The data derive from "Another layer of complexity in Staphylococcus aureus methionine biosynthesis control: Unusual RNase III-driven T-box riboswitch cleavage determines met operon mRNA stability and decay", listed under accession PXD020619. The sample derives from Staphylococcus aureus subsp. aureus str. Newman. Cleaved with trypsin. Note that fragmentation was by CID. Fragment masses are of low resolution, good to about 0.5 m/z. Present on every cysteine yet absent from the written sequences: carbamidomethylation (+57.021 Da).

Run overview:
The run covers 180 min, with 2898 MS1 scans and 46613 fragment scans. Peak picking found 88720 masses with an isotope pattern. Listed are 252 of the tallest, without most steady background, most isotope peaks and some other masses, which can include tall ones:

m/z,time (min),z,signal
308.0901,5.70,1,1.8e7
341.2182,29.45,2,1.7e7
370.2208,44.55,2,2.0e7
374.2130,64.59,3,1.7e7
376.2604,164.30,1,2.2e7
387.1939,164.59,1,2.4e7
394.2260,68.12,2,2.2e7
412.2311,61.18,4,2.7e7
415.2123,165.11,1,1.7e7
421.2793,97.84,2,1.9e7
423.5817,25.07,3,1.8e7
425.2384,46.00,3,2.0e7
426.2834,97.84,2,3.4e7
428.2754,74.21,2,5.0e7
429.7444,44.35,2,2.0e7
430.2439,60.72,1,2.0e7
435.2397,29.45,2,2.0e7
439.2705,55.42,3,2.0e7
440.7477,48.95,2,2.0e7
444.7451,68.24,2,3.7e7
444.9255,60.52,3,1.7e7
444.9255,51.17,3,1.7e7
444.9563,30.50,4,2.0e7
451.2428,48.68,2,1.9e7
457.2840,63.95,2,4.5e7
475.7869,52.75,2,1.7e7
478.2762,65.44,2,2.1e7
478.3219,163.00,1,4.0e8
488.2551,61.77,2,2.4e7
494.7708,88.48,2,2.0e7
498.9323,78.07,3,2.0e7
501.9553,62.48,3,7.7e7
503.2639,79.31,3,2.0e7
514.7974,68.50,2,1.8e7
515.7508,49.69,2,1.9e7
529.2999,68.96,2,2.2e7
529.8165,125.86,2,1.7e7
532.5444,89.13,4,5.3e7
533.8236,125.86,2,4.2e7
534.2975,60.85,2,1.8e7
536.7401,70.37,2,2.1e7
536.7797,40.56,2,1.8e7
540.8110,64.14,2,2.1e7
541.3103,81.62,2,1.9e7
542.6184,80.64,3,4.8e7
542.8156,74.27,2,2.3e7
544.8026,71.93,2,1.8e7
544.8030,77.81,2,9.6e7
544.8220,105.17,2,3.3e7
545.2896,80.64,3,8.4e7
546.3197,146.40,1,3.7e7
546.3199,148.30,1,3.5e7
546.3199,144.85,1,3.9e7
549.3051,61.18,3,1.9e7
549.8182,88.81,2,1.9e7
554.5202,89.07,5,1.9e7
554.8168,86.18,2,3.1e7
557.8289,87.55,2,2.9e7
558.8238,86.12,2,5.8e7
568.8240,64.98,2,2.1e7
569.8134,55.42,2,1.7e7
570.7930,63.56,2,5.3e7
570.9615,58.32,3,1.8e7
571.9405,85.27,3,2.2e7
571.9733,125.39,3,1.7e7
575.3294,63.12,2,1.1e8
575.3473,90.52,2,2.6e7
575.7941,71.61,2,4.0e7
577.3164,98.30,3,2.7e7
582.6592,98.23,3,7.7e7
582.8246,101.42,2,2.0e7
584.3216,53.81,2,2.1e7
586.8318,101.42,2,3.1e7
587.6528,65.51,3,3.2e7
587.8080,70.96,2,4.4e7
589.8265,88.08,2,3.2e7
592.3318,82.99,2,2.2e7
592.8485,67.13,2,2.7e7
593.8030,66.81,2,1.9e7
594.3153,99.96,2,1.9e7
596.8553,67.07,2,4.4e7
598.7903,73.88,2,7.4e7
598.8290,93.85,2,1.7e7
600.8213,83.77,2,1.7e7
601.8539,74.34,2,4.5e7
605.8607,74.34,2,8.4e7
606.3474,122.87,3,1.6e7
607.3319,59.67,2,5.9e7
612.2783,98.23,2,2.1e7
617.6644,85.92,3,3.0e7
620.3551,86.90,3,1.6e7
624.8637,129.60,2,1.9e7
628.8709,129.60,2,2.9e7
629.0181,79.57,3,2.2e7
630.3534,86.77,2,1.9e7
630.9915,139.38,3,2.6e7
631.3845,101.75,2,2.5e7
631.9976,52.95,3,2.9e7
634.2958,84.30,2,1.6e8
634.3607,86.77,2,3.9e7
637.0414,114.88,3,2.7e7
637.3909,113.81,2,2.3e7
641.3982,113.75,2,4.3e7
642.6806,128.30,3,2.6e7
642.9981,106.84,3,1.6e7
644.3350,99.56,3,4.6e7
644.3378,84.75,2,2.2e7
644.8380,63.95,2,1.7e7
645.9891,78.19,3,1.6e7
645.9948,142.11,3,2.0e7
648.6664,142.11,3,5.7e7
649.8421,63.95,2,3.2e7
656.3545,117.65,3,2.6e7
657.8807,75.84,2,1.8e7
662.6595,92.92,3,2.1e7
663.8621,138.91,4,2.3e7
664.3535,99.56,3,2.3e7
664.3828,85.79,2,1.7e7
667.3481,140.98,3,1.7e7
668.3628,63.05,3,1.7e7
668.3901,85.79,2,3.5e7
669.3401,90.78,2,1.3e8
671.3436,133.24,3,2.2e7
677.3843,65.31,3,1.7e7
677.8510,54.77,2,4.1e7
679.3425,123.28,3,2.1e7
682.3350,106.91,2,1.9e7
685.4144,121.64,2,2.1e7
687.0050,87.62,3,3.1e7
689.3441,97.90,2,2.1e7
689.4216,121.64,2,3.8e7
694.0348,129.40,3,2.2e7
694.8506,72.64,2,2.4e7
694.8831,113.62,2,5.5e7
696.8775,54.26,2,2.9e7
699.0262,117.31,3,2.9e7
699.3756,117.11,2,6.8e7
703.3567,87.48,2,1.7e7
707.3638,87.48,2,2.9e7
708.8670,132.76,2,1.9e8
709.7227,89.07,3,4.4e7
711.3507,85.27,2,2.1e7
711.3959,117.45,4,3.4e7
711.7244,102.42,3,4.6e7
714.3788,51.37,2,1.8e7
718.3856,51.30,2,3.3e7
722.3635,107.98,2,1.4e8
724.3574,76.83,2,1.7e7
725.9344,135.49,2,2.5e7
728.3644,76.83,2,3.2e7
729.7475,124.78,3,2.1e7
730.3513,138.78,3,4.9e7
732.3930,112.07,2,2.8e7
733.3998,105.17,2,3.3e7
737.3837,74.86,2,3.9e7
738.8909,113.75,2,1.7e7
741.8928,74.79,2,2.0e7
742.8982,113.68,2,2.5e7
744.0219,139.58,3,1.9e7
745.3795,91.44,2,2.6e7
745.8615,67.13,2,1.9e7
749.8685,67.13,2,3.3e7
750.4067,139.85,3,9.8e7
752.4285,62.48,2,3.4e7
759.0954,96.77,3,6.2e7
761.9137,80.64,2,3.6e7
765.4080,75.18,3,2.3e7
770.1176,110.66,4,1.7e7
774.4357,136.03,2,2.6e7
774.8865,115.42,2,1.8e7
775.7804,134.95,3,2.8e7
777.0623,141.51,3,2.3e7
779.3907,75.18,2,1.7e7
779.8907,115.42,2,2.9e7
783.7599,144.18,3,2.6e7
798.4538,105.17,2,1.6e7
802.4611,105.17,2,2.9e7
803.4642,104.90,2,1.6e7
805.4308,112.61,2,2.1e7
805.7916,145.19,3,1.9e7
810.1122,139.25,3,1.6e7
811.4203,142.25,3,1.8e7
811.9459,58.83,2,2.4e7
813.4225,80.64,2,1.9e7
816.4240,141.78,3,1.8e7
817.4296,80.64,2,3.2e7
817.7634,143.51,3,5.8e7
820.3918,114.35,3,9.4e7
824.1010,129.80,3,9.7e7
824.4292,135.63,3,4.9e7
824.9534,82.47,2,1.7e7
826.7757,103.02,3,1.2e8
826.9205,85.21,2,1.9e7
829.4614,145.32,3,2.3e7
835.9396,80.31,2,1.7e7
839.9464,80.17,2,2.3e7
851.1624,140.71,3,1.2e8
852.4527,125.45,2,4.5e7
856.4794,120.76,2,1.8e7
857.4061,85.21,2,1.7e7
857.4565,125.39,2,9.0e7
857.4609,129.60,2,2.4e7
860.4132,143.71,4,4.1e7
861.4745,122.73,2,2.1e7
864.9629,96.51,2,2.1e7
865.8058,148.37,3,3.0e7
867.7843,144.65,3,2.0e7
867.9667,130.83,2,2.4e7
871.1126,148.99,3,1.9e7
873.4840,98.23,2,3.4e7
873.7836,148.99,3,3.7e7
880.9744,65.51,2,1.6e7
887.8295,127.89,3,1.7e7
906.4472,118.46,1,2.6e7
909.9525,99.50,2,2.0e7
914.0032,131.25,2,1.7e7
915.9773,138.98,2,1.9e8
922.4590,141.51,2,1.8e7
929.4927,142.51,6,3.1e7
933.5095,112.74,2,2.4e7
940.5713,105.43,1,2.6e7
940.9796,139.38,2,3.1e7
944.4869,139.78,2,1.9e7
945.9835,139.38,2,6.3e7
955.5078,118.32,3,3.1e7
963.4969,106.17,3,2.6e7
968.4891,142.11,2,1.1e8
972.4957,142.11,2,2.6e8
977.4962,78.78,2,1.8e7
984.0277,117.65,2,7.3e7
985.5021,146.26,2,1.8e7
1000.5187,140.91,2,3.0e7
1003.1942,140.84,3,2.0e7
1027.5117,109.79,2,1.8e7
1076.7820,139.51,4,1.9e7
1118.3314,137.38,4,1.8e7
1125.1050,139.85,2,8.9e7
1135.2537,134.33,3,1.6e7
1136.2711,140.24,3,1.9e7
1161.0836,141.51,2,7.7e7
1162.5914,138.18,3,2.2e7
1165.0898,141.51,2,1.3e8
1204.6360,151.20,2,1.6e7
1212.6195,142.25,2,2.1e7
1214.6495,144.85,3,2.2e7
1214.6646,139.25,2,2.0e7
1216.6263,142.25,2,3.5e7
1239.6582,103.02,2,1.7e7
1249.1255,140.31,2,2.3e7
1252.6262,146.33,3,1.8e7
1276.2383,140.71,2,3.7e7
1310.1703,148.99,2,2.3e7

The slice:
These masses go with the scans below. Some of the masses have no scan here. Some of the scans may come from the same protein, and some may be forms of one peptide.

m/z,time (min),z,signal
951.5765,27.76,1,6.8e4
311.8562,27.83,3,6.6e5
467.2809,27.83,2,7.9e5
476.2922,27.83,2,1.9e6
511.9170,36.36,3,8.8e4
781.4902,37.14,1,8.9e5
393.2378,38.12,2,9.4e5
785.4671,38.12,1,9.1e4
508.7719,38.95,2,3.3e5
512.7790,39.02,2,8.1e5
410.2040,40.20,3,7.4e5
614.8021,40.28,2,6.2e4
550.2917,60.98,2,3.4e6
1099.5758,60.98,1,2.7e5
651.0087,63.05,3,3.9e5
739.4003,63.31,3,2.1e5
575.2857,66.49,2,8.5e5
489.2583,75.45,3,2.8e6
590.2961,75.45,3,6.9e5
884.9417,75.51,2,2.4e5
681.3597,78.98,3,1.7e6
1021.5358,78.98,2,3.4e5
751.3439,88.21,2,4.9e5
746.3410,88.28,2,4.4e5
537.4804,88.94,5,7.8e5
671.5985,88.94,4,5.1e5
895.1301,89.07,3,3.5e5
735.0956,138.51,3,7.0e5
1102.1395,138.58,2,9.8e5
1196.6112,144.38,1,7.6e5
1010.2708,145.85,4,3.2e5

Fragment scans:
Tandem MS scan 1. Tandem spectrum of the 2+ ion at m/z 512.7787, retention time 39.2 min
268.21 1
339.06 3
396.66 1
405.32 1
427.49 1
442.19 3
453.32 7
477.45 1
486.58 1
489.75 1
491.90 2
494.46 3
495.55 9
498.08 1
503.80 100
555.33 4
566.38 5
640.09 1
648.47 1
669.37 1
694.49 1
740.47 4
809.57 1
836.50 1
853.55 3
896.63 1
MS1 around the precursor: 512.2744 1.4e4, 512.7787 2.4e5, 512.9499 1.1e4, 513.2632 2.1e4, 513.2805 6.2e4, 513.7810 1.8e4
Explained peaks: y2 +LK(+8.01) at 268.21 | y4 +NA at 453.32 | y5 +L at 566.38 | b4-NH3 at 442.19 | b5-NH3 at 555.33 | b7-NH3 at 740.47 | b8-NH3 at 853.55 | prec-H2O++ at 503.80
Peptide matches: {"QSDQLNALK(+8.01)": "99%"}

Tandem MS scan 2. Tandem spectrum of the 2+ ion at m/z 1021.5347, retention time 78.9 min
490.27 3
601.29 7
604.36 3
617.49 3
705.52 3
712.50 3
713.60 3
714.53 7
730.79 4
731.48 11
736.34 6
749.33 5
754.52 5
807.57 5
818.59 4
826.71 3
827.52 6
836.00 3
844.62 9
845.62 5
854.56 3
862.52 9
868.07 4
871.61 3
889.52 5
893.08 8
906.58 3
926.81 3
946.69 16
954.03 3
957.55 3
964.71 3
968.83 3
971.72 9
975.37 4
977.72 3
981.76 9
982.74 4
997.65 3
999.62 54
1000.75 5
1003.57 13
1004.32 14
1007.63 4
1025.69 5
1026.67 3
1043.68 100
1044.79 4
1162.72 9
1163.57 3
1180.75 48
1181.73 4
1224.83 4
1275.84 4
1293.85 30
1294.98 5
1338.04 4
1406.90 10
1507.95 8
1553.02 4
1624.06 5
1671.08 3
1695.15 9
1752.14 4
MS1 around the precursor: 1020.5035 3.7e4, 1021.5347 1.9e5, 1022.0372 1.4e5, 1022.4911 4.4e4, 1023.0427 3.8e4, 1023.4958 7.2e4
Explained peaks: y6 at 490.27 | y7 +N at 604.36 | y8 +T at 705.52 | y9 +L at 818.59 | y10 +A at 889.52 | y11 +G at 946.69 | y12 +P at 1043.68 | y13 +H at 1180.75 | y14 +L at 1293.85 | y15 +I at 1406.90 | y16 +T at 1507.95 | y16++ at 754.52 | y17 +Y at 1671.08 | y18++ +N at 893.08 | b8 at 862.52 | b9 +H at 999.62 | b12 +PGA at 1224.83 | b15 +LTN at 1553.02 | b16 +A at 1624.06 | b17 +A at 1695.15 | b18 +G at 1752.14 | y10-H2O at 871.61 | y12-H2O at 1025.69 | y13-H2O at 1162.72 | y14-H2O at 1275.84 | b7-H2O at 731.48 | b8-H2O at 844.62 | b9-H2O at 981.76 | a9 at 971.72 | b9 isotope at 1000.75 | y12 isotope at 1044.79 | y13-H2O isotope at 1163.57 | y13 isotope at 1181.73 | y14 isotope at 1294.98
Peptide matches: {"SGLNYTILHPGALTNAAGSGK": "99%"}

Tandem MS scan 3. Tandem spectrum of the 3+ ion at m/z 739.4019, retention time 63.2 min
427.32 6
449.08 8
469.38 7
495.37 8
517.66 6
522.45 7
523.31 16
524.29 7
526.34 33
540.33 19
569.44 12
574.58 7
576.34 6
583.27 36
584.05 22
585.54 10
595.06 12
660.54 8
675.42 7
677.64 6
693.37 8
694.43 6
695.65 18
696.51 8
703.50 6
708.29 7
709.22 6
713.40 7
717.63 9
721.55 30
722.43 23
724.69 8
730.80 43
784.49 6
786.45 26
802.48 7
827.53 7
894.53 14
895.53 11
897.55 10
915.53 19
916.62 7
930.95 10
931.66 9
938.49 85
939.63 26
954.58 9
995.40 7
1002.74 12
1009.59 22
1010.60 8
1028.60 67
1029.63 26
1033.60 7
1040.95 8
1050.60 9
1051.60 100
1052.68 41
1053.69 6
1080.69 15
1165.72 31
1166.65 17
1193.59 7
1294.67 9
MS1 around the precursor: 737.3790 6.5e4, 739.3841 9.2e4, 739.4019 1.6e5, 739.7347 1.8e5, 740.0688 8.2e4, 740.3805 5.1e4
Explained peaks: y5 at 427.32 | y8 +TNA at 713.40 | y11 +GAL at 954.58 | y12 +P at 1051.60 | y12++ at 526.34 | y13++ +H at 595.06 | b7 at 802.48 | b8 +I at 915.53 | b9 +L at 1028.60 | b10 +H at 1165.72 | b10++ at 583.27 | b12++ +PG at 660.54 | b18++ at 930.95 | y12-H2O at 1033.60 | b7-H2O at 784.49 | b8 isotope at 916.62 | b9 isotope at 1029.63 | y12 isotope at 1052.68 | b10 isotope at 1166.65
Peptide matches: {"R(+10.01)SGLNYTILHPGALTNAAGSGK(+8.01)": "99%"}

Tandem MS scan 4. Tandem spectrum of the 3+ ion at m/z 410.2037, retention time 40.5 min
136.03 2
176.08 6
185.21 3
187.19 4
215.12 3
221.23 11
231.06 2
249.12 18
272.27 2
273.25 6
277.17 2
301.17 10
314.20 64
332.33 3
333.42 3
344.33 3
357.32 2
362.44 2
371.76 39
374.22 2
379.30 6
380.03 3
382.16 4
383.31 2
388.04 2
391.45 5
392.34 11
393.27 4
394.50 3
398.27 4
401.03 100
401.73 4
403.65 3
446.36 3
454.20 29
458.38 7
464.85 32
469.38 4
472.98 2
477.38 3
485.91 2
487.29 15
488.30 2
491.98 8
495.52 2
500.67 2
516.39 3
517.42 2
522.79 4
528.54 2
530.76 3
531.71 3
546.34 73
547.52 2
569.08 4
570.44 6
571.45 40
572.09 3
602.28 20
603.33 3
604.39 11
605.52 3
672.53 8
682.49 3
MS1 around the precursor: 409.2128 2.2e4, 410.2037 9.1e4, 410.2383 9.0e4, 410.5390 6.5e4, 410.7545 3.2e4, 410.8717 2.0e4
Explained peaks: y1 +R(+10.01) at 185.21 | y4++ +YLR(+10.01) at 314.20 | y5++ +D at 371.76 | y7++ +AD at 464.85 | y8++ +Y at 546.34 | b2 +HY at 301.17 | b4 +AD at 487.29 | b5 +D at 602.28 | imm. Y at 136.03 | b4 isotope at 488.30 | b5 isotope at 603.33
Peptide matches: {"HYADDYLR(+10.01)R(+10.01)": "99%"}

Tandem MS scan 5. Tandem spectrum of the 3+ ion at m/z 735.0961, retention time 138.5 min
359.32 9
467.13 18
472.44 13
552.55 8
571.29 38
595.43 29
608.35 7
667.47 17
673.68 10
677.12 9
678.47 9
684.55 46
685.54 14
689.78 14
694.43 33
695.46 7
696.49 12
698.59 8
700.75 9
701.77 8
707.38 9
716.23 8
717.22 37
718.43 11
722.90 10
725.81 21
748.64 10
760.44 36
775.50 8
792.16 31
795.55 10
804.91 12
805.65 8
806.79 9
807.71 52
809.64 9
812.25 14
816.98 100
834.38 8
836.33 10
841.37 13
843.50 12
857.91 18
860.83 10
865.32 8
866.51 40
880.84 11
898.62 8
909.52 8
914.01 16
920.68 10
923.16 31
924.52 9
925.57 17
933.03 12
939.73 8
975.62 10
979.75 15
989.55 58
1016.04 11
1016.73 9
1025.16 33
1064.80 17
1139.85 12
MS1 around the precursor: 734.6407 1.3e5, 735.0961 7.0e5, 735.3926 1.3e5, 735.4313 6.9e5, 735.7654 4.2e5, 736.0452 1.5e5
Explained peaks: y5 at 595.43 | y6 +V at 694.43 | y7 +L at 807.71 | y8 +L at 920.68 | y10 +GS at 1064.80 | y14++ at 696.49 | y16++ +GA at 760.44 | y17++ +I at 816.98 | y18++ +V at 866.51 | y19++ +L at 923.16 | y20++ +I at 979.75 | b3 +MNI at 359.32 | b4 +L at 472.44 | b5 +V at 571.29 | b6 +I at 684.55 | b12 at 1139.85 | b19++ at 933.03 | b20++ +L at 989.55 | b21++ +A at 1025.16 | b6-NH3 at 667.47 | b9-NH3 at 909.52 | a9 at 898.62 | b6 isotope at 685.54 | y6 isotope at 695.46
Peptide matches: {"MNILVIGANGGVGSLLVQQLAK(+8.01)": "99%"}

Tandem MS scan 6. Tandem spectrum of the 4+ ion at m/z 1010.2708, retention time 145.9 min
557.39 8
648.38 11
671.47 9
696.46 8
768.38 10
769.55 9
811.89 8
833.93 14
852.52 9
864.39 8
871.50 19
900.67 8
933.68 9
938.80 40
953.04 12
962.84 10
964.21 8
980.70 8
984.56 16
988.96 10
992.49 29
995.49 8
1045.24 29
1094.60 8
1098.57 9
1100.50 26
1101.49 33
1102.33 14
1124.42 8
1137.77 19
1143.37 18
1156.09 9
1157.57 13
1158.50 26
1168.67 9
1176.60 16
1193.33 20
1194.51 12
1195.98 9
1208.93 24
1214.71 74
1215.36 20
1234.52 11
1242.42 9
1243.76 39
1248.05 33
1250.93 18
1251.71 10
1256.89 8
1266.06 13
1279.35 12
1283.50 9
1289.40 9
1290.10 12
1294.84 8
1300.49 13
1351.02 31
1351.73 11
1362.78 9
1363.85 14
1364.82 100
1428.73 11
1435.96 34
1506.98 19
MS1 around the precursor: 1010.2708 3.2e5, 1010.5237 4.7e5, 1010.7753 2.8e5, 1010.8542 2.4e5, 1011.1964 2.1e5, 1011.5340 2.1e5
Explained peaks: no assignments
Peptide matches: unassigned

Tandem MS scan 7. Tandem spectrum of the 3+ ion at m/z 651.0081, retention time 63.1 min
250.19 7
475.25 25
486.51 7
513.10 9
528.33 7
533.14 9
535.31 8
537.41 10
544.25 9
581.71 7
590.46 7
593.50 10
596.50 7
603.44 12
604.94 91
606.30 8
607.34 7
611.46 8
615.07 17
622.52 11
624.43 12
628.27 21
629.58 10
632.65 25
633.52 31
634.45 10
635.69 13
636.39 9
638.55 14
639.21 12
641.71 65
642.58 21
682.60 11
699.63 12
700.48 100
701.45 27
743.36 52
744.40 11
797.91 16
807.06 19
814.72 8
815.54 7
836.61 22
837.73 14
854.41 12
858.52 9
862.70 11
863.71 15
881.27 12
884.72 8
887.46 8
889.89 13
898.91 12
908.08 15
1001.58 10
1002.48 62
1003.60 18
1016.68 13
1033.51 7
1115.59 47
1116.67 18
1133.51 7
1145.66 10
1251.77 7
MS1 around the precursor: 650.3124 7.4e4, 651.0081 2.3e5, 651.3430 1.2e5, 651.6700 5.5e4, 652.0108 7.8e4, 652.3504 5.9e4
Explained peaks: y5 at 603.44 | y6 +P at 700.48 | y7 +K(+8.01) at 836.61 | y8++ +L at 475.25 | y9++ +D at 533.14 | y11++ +SG at 604.94 | b5 at 628.27 | b6 +D at 743.36 | b8 +SG at 887.46 | b9 +D at 1002.48 | b10 +L at 1115.59 | b11 +K(+8.01) at 1251.77 | b14++ +PYT at 807.06 | b15++ +I at 863.71 | b16++ +A at 898.91 | b5-NH3 at 611.46 | b14-H2O++ at 797.91 | y6 isotope at 701.45 | b6 isotope at 744.40 | y7 isotope at 837.73 | b9 isotope at 1003.60 | b10 isotope at 1116.67
Peptide matches: {"R(+10.01)QAFDDSGDLK(+8.01)PYTIAK(+8.01)": "99%"}

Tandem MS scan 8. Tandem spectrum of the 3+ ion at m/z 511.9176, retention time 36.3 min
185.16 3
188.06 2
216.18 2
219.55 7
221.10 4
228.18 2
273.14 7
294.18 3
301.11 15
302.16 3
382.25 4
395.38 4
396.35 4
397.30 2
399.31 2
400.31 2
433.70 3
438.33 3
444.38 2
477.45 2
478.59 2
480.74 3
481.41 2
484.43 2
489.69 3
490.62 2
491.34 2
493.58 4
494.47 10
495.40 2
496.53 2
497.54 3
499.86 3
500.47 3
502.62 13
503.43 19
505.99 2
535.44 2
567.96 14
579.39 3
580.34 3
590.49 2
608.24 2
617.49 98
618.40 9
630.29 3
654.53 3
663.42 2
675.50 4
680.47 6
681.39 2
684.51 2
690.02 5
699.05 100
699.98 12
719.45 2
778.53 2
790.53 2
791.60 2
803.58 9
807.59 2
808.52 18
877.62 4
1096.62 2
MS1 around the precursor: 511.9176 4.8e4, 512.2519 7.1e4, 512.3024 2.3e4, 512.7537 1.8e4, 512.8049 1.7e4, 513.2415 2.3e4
Explained peaks: y1 +R(+10.01) at 185.16 | y3 +SR(+10.01) at 438.33 | y8++ at 502.62 | y9++ +M at 567.96 | y10++ +V at 617.49 | y11++ +Y at 699.05 | b2 +HY at 301.11 | b5 +VMV at 630.29 | b9 at 1096.62 | b11++ +SR(+10.01) at 675.50 | b3-H2O at 382.25
Peptide matches: {"HYVMVSTYDSR(+10.01)R(+10.01)": "99%"}

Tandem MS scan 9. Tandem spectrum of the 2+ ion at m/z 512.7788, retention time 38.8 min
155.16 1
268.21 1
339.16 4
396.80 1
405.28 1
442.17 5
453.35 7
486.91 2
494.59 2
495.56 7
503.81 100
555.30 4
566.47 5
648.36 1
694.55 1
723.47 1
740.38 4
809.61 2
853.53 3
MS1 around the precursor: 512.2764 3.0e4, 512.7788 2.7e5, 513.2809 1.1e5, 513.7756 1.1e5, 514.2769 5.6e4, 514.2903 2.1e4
The same precursor as scan 1 and at about the same time. The peaks in common include that scan's y2, y4 and y5.
Explained peaks: y1 +K(+8.01) at 155.16 | y2 +L at 268.21 | y3 +A at 339.16 | y4 +N at 453.35 | y5 +L at 566.47 | b4-NH3 at 442.17 | b5-NH3 at 555.30 | b7-NH3 at 740.38 | b8-NH3 at 853.53 | prec-H2O++ at 503.81
Peptide matches: {"QSDQLNALK(+8.01)": "99%"}

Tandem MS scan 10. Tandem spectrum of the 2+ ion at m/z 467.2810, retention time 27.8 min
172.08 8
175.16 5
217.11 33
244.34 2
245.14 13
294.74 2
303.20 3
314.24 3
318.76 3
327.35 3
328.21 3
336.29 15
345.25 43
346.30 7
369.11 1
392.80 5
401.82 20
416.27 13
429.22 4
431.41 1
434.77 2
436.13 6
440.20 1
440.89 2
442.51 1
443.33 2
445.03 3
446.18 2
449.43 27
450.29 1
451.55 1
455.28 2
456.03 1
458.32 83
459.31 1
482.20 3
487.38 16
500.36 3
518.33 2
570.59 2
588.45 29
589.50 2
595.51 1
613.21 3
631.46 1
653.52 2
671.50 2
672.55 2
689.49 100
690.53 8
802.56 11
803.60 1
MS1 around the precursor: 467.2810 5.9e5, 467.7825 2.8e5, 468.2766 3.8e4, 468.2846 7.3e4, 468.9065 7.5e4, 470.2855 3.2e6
Explained peaks: y1 +R at 175.16 | y2 +K at 303.20 | y3 +I at 416.27 | y4 +A at 487.38 | y4++ at 244.34 | y5 +T at 588.45 | y5++ at 294.74 | y6 +T at 689.49 | y6++ at 345.25 | y7 +L at 802.56 | y7++ at 401.82 | b2 +ML at 245.14 | b5 +TTA at 518.33 | y6-H2O++ at 336.29 | y7-H2O++ at 392.80 | b4-H2O at 429.22 | b5-H2O at 500.36 | a2 at 217.11 | prec-H2O++ at 458.32 | y5 isotope at 589.50 | y6 isotope at 690.53 | y7 isotope at 803.60
Peptide matches: {"MLTTAIKR": "99%"}

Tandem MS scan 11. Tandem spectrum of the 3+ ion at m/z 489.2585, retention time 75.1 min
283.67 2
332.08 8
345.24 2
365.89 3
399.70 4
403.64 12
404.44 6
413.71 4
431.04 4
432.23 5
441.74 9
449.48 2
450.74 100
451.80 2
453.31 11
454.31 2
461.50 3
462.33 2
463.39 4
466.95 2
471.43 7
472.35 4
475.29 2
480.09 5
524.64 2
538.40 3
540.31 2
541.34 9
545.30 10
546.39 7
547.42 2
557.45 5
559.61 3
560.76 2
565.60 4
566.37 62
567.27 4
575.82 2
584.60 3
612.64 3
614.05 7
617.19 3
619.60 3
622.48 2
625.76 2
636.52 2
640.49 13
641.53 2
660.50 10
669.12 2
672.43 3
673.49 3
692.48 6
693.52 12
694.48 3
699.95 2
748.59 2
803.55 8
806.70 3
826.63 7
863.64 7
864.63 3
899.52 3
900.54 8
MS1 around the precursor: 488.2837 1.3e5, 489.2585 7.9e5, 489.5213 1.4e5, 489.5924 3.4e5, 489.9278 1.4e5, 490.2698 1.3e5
Explained peaks: y4 at 541.34 | y5 +V at 640.49 | y6 +Y at 803.55 | y7 +P at 900.54 | y7++ at 450.74 | b4 at 453.31 | b5 +L at 566.37 | b11++ at 660.50 | y7-H2O++ at 441.74 | b5 isotope at 567.27 | y5 isotope at 641.53
Peptide matches: {"HMALLPYVK(+8.01)EEQ": "98%"}

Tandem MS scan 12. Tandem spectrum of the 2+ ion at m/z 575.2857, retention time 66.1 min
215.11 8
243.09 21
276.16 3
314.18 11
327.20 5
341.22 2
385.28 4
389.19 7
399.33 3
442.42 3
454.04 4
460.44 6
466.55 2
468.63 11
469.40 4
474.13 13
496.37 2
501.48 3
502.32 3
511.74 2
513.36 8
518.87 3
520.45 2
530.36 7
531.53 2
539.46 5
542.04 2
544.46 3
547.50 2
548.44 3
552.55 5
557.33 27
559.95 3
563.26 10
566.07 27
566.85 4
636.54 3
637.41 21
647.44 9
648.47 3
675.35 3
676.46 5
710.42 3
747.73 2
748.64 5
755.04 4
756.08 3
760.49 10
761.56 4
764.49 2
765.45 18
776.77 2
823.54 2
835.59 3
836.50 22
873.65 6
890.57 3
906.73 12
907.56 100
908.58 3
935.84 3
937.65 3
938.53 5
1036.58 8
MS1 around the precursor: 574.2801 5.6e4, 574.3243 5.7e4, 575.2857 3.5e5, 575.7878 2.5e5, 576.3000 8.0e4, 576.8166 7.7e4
Explained peaks: y3 +DGK(+8.01) at 327.20 | y4 +F at 474.13 | y5 +Y at 637.41 | y6 +Q at 765.45 | y7 +A at 836.50 | y8 +A at 907.56 | y9 +E at 1036.58 | y9++ at 518.87 | b2 +IE at 243.09 | b3 +A at 314.18 | b4 +A at 385.28 | b5 +Q at 513.36 | b6 +Y at 676.46 | b7 +F at 823.54 | b8 +D at 938.53 | y8-NH3 at 890.57 | b5-NH3 at 496.37 | a2 at 215.11 | y8 isotope at 908.58
Peptide matches: {"IEAAQYFDGK(+8.01)": "99%"}

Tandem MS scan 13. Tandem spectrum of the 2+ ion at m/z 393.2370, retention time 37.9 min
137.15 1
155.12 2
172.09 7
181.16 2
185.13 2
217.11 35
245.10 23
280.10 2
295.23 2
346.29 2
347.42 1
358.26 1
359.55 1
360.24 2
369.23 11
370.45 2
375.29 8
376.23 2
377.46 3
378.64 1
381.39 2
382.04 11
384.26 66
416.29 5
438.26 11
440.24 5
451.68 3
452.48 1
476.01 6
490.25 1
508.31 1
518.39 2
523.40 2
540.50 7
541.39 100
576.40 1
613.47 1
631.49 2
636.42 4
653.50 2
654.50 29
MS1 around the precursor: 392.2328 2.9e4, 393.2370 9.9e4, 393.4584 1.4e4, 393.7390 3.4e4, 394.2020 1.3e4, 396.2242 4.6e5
Compared with scan 10, this peptide measures about 148.09 Da lighter. The peaks in common include that scan's b2. Moved by the same mass: that scan's y5 to 440.24 (y4 here), y6 to 541.39 (y5 here), y7 to 654.50 (y6 here).
Explained peaks: y4 at 440.24 | y5 +T at 541.39 | y6 +L at 654.50 | b2 +ML at 245.10 | b3 +T at 346.29 | y5-H2O at 523.40 | y6-H2O at 636.42 | a2 at 217.11 | prec-H2O++ at 384.26
Peptide matches: {"MLTTAIK(+8.01)": "98%"}

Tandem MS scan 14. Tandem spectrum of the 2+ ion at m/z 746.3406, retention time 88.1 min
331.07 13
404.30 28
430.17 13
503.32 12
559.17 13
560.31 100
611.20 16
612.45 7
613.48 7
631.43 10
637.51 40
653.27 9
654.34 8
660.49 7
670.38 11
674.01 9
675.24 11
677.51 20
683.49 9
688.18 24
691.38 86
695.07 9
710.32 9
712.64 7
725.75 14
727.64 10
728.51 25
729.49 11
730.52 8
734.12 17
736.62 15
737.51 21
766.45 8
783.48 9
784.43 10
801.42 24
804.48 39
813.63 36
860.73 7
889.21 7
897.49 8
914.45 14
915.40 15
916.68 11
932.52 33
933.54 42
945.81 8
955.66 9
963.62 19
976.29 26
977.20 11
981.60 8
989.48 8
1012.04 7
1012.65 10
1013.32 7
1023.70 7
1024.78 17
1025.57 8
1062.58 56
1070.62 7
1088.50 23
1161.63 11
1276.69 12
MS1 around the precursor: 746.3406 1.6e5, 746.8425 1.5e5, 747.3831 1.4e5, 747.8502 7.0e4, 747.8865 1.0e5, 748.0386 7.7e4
Explained peaks: y3 +NDR at 404.30 | y4 +V at 503.32 | y5 +G at 560.31 | y6 +M at 691.38 | y7 +I at 804.48 | y8 +E at 933.54 | y9 +E at 1062.58 | y10 +V at 1161.63 | y11 +D at 1276.69 | b3 +TND at 331.07 | b4 +V at 430.17 | b5 +E at 559.17 | b7 +EI at 801.42 | b8 +M at 932.52 | b9 +G at 989.48 | b10 +V at 1088.50 | b6-H2O at 670.38 | b7-H2O at 783.48 | b7-NH3 at 784.43 | b8-H2O at 914.45 | b8-NH3 at 915.40 | b10-H2O at 1070.62 | prec-H2O++ at 737.51
Peptide matches: {"TNDVEEIMGVNDR": "99%"}

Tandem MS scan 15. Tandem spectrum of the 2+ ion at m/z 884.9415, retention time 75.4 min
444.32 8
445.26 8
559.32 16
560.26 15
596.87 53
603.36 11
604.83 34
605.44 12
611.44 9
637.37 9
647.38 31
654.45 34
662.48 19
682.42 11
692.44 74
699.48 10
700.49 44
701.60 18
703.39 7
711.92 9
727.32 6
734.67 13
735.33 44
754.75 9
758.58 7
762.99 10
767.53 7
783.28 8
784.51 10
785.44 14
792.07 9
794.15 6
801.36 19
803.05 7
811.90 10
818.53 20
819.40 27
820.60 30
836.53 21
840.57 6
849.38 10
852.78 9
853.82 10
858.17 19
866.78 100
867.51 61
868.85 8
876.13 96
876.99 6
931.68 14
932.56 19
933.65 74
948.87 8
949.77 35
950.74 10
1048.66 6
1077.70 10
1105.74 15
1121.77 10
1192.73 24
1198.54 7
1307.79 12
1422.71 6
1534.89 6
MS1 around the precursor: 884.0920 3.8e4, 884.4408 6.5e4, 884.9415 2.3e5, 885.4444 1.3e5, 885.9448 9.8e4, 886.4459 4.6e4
Explained peaks: y6 at 692.44 | y7 +K at 820.60 | y8 +L at 933.65 | y9 +D at 1048.66 | y10 +G at 1105.74 | y11 +S at 1192.73 | y11++ at 596.87 | y12 +D at 1307.79 | y12++ at 654.45 | y13 +D at 1422.71 | y13++ at 711.92 | y14++ +F at 785.44 | b8 at 836.53 | b10 +LK at 1077.70 | b4-H2O at 444.32 | b4-NH3 at 445.26 | b5-H2O at 559.32 | b6-NH3 at 647.38 | b7-H2O at 703.39 | b8-NH3 at 819.40 | b14-NH3 at 1534.89 | prec-H2O++ at 876.13
Peptide matches: {"QAFDDSGDLKPYTIAK": "99%"}

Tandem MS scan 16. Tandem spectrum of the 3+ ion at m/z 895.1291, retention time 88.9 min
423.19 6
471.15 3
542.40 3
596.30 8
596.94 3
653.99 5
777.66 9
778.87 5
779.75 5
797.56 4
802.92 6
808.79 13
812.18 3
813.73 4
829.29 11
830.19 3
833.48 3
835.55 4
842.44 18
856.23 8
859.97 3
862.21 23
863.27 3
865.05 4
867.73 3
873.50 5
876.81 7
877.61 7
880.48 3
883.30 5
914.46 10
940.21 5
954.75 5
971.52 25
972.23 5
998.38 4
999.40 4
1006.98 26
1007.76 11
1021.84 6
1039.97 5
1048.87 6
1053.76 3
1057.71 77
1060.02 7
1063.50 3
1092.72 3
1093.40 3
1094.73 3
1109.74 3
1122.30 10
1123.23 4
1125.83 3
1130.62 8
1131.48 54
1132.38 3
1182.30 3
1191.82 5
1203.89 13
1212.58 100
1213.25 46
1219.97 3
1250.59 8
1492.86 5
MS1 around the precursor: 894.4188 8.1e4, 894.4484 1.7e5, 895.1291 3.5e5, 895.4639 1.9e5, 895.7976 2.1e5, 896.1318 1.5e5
Explained peaks: y6 at 777.66 | y9 +YK(+8.01)D at 1191.82 | y13++ at 829.29 | y15++ +GI at 914.46 | y16++ +N at 971.52 | y17++ +A at 1006.98 | y18++ +T at 1057.71 | y19++ +F at 1131.48 | y20++ +Y at 1212.58 | y20+++ at 808.79 | y21+++ +C at 862.21 | b3 +VCY at 423.19 | b7 at 856.23 | b13 at 1492.86 | b19++ at 1125.83 | b20++ +L at 1182.30 | b21++ +K(+8.01) at 1250.59 | y19-H2O++ at 1122.30 | y20-H2O++ at 1203.89
Peptide matches: {"VCYFTANGITHIDYK(+8.01)DTELLK(+8.01)R(+10.01)": "99%"}

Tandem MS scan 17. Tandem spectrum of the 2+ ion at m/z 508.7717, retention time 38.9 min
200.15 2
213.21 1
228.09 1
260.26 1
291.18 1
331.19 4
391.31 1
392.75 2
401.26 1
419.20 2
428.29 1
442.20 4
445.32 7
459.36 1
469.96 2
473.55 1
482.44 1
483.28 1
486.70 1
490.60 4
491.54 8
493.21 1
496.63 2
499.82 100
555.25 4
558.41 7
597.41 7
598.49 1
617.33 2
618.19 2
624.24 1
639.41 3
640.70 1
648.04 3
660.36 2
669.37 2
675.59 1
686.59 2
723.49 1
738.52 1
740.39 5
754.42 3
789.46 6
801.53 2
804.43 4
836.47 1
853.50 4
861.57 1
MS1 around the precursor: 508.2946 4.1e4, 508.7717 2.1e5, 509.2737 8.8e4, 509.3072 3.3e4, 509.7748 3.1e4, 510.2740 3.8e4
Explained peaks: y4 at 445.32 | y5 +L at 558.41 | b4-NH3 at 442.20 | b5-NH3 at 555.25 | b7-NH3 at 740.39 | b8-NH3 at 853.50 | prec-H2O++ at 499.82
Peptide matches: {"QSDQLNALK": "99%"}

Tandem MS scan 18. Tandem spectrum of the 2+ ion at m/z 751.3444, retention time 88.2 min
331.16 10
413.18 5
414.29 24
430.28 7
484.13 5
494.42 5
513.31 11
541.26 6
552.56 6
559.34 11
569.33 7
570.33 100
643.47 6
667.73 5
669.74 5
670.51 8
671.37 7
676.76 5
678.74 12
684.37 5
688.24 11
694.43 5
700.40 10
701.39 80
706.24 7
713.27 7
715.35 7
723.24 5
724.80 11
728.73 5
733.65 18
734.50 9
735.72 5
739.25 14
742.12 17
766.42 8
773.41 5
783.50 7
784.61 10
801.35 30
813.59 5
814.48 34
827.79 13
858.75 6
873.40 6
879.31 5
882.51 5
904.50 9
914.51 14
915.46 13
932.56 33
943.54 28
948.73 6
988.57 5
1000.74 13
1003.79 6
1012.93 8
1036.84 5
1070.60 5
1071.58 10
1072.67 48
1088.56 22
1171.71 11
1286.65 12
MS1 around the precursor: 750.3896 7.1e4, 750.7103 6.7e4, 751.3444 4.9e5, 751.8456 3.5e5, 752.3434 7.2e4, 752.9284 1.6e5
Relative to scan 14, this peptide measures about 10.01 Da heavier. Shared peaks include scan 14's b3, b4, b5, b7, b8 and b10. Shifted by that mass: scan 14's y3 to 414.29, y4 to 513.31, y5 to 570.33, y6 to 701.39, y7 to 814.48.
Explained peaks: y3 +NDR(+10.01) at 414.29 | y4 +V at 513.31 | y5 +G at 570.33 | y6 +M at 701.39 | y7 +I at 814.48 | y8 +E at 943.54 | y9 +E at 1072.67 | y10 +V at 1171.71 | y11 +D at 1286.65 | b3 +TND at 331.16 | b4 +V at 430.28 | b5 +E at 559.34 | b6 +E at 688.24 | b7 +I at 801.35 | b8 +M at 932.56 | b10 +GV at 1088.56 | y6-NH3 at 684.37 | b4-NH3 at 413.18 | b5-H2O at 541.26 | b7-H2O at 783.50 | b8-H2O at 914.51 | b10-H2O at 1070.60 | b10-NH3 at 1071.58 | a7 at 773.41 | a8 at 904.50
Peptide matches: {"TNDVEEIMGVNDR(+10.01)": "99%"}

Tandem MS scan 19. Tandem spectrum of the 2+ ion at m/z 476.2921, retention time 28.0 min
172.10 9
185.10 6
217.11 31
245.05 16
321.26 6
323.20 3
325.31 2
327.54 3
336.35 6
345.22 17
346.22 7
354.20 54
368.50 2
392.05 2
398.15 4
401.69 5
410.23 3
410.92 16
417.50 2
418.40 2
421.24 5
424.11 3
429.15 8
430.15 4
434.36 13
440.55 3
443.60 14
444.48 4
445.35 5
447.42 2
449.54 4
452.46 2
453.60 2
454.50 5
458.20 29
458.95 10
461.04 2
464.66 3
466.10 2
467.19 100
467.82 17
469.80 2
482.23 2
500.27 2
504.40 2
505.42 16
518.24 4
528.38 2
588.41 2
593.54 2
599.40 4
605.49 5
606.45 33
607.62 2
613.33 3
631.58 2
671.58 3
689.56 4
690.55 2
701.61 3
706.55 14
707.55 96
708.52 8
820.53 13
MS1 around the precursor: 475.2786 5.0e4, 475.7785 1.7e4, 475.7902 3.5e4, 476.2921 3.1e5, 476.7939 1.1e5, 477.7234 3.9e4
Compared with scan 10, the neutral mass is about 18.02 Da heavier. The peaks in common include that scan's b2 and b5. Moved by the same mass: that scan's y2 to 321.26, y3 to 434.36, y4 to 505.42, y5 to 606.45, y6 to 707.55.
Explained peaks: y1 +R(+10.01) at 185.10 | y2 +K(+8.01) at 321.26 | y3 +I at 434.36 | y4 +A at 505.42 | y5 +T at 606.45 | y6 +T at 707.55 | y6++ at 354.20 | y7 +L at 820.53 | y7++ at 410.92 | b2 +ML at 245.05 | b3 +T at 346.22 | b5 +TA at 518.24 | y5-H2O at 588.41 | y6-H2O at 689.56 | y6-H2O++ at 345.22 | b4-H2O at 429.15 | b5-H2O at 500.27 | b6-H2O at 613.33 | a2 at 217.11 | prec-H2O++ at 467.19 | y5 isotope at 607.62 | y6 isotope at 708.52
Peptide matches: {"MLTTAIK(+8.01)R(+10.01)": "99%"}

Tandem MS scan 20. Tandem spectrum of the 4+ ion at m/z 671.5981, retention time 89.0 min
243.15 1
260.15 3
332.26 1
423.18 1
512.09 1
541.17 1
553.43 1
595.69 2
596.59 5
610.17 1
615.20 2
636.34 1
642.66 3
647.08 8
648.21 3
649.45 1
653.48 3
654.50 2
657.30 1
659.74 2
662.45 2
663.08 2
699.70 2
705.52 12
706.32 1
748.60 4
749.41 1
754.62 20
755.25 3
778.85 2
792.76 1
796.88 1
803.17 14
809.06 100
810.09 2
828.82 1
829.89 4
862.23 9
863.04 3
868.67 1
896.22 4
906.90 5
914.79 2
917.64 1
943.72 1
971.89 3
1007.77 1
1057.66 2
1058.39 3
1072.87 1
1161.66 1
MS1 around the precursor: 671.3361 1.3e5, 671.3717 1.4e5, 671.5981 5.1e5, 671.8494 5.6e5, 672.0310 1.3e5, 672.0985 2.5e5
The same neutral mass as scan 16, in a different charge state and at about the same time. The peaks in common include scan 16's y15++, y16++, y18++, y20+++ and y21+++.
Explained peaks: y9++ at 596.59 | y15++ at 914.79 | y16++ +N at 971.89 | y18++ +TA at 1057.66 | y18+++ at 705.52 | y19+++ +F at 754.62 | y20+++ +Y at 809.06 | y21+++ +C at 862.23 | b2 +VC at 260.15 | y20-H2O+++ or y20-NH3+++ at 803.17
Peptide matches: {"VCYFTANGITHIDYK(+8.01)DTELLK(+8.01)R(+10.01)": "99%"}

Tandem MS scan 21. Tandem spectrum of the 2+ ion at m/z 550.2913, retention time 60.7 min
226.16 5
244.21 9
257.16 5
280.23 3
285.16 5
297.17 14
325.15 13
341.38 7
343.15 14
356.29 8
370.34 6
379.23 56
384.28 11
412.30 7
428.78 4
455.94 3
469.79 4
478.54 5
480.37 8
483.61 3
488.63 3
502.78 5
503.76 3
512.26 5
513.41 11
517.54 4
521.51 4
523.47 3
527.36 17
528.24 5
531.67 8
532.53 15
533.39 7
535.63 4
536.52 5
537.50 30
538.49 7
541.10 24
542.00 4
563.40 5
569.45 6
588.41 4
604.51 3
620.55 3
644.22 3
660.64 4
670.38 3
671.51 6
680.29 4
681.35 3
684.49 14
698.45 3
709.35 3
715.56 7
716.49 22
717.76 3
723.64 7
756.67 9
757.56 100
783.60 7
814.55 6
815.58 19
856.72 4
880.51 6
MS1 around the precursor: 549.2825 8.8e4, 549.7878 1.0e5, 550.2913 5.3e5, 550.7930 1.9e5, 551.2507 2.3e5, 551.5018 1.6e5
Explained peaks: y3 +GVR(+10.01) at 341.38 | y5 +TA at 513.41 | y7 +PF at 757.56 | y7++ at 379.23 | b2 +EN at 244.21 | b3 +V at 343.15 | b2-H2O at 226.16 | b3-H2O at 325.15 | b5-H2O at 569.45 | b6-H2O at 670.38
Peptide matches: {"ENVPFTAGVR(+10.01)": "99%"}

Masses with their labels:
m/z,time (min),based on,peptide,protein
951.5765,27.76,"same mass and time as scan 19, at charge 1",MLTTAIK(+8.01)R(+10.01),rpsR
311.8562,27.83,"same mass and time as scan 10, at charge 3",MLTTAIKR,rpsR
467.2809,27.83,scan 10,MLTTAIKR,rpsR
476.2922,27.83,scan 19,MLTTAIK(+8.01)R(+10.01),rpsR
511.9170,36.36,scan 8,HYVMVSTYDSR(+10.01)R(+10.01),Uncharacterized protein (A0A0H3KI18)
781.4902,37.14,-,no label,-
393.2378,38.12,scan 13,MLTTAIK(+8.01),rpsR
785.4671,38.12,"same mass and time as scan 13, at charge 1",MLTTAIK(+8.01),rpsR
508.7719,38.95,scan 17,QSDQLNALK,Uncharacterized protein (A0A0H3KI18)
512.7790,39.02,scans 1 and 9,QSDQLNALK(+8.01),Uncharacterized protein (A0A0H3KI18)
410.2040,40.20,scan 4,HYADDYLR(+10.01)R(+10.01),Uncharacterized protein (A0A0H3KI18)
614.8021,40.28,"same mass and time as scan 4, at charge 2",HYADDYLR(+10.01)R(+10.01),Uncharacterized protein (A0A0H3KI18)
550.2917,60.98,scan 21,ENVPFTAGVR(+10.01),Uncharacterized protein (A0A0H3KI18)
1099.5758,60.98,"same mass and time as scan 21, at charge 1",ENVPFTAGVR(+10.01),Uncharacterized protein (A0A0H3KI18)
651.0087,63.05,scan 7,R(+10.01)QAFDDSGDLK(+8.01)PYTIAK(+8.01),Uncharacterized protein (A0A0H3KI18)
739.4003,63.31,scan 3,R(+10.01)SGLNYTILHPGALTNAAGSGK(+8.01),Uncharacterized protein (A0A0H3KI18)
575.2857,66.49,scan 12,IEAAQYFDGK(+8.01),Uncharacterized protein (A0A0H3KI18)
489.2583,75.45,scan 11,HMALLPYVK(+8.01)EEQ,rpsR
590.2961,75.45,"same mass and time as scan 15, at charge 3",QAFDDSGDLKPYTIAK,Uncharacterized protein (A0A0H3KI18)
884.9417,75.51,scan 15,QAFDDSGDLKPYTIAK,Uncharacterized protein (A0A0H3KI18)
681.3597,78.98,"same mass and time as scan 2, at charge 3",SGLNYTILHPGALTNAAGSGK,Uncharacterized protein (A0A0H3KI18)
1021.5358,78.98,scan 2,SGLNYTILHPGALTNAAGSGK,Uncharacterized protein (A0A0H3KI18)
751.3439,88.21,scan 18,TNDVEEIMGVNDR(+10.01),glmU
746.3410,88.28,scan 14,TNDVEEIMGVNDR,glmU
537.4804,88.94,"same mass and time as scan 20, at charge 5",VCYFTANGITHIDYK(+8.01)DTELLK(+8.01)R(+10.01),rpsR
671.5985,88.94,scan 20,VCYFTANGITHIDYK(+8.01)DTELLK(+8.01)R(+10.01),rpsR
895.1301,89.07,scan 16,VCYFTANGITHIDYK(+8.01)DTELLK(+8.01)R(+10.01),rpsR
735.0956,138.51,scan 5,MNILVIGANGGVGSLLVQQLAK(+8.01),Uncharacterized protein (A0A0H3KI18)
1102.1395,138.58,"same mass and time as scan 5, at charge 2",MNILVIGANGGVGSLLVQQLAK(+8.01),Uncharacterized protein (A0A0H3KI18)
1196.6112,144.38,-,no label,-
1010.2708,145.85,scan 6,no label,-

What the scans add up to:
- Scans 1, 2, 3, 4, 5, 7, 8, 9, 12, 15, 17 and 21: 10 peptides of Uncharacterized protein (NWMN_2048, A0A0H3KI18). These scans cover residues 1-41 and 107-174 of its 221 residues.
- Scans 10, 11, 13, 16, 19 and 20: 4 peptides of Small ribosomal subunit protein bS18 (rpsR, A6QE49). These scans cover residues 15-36, 59-66 and 69-80 of its 80 residues.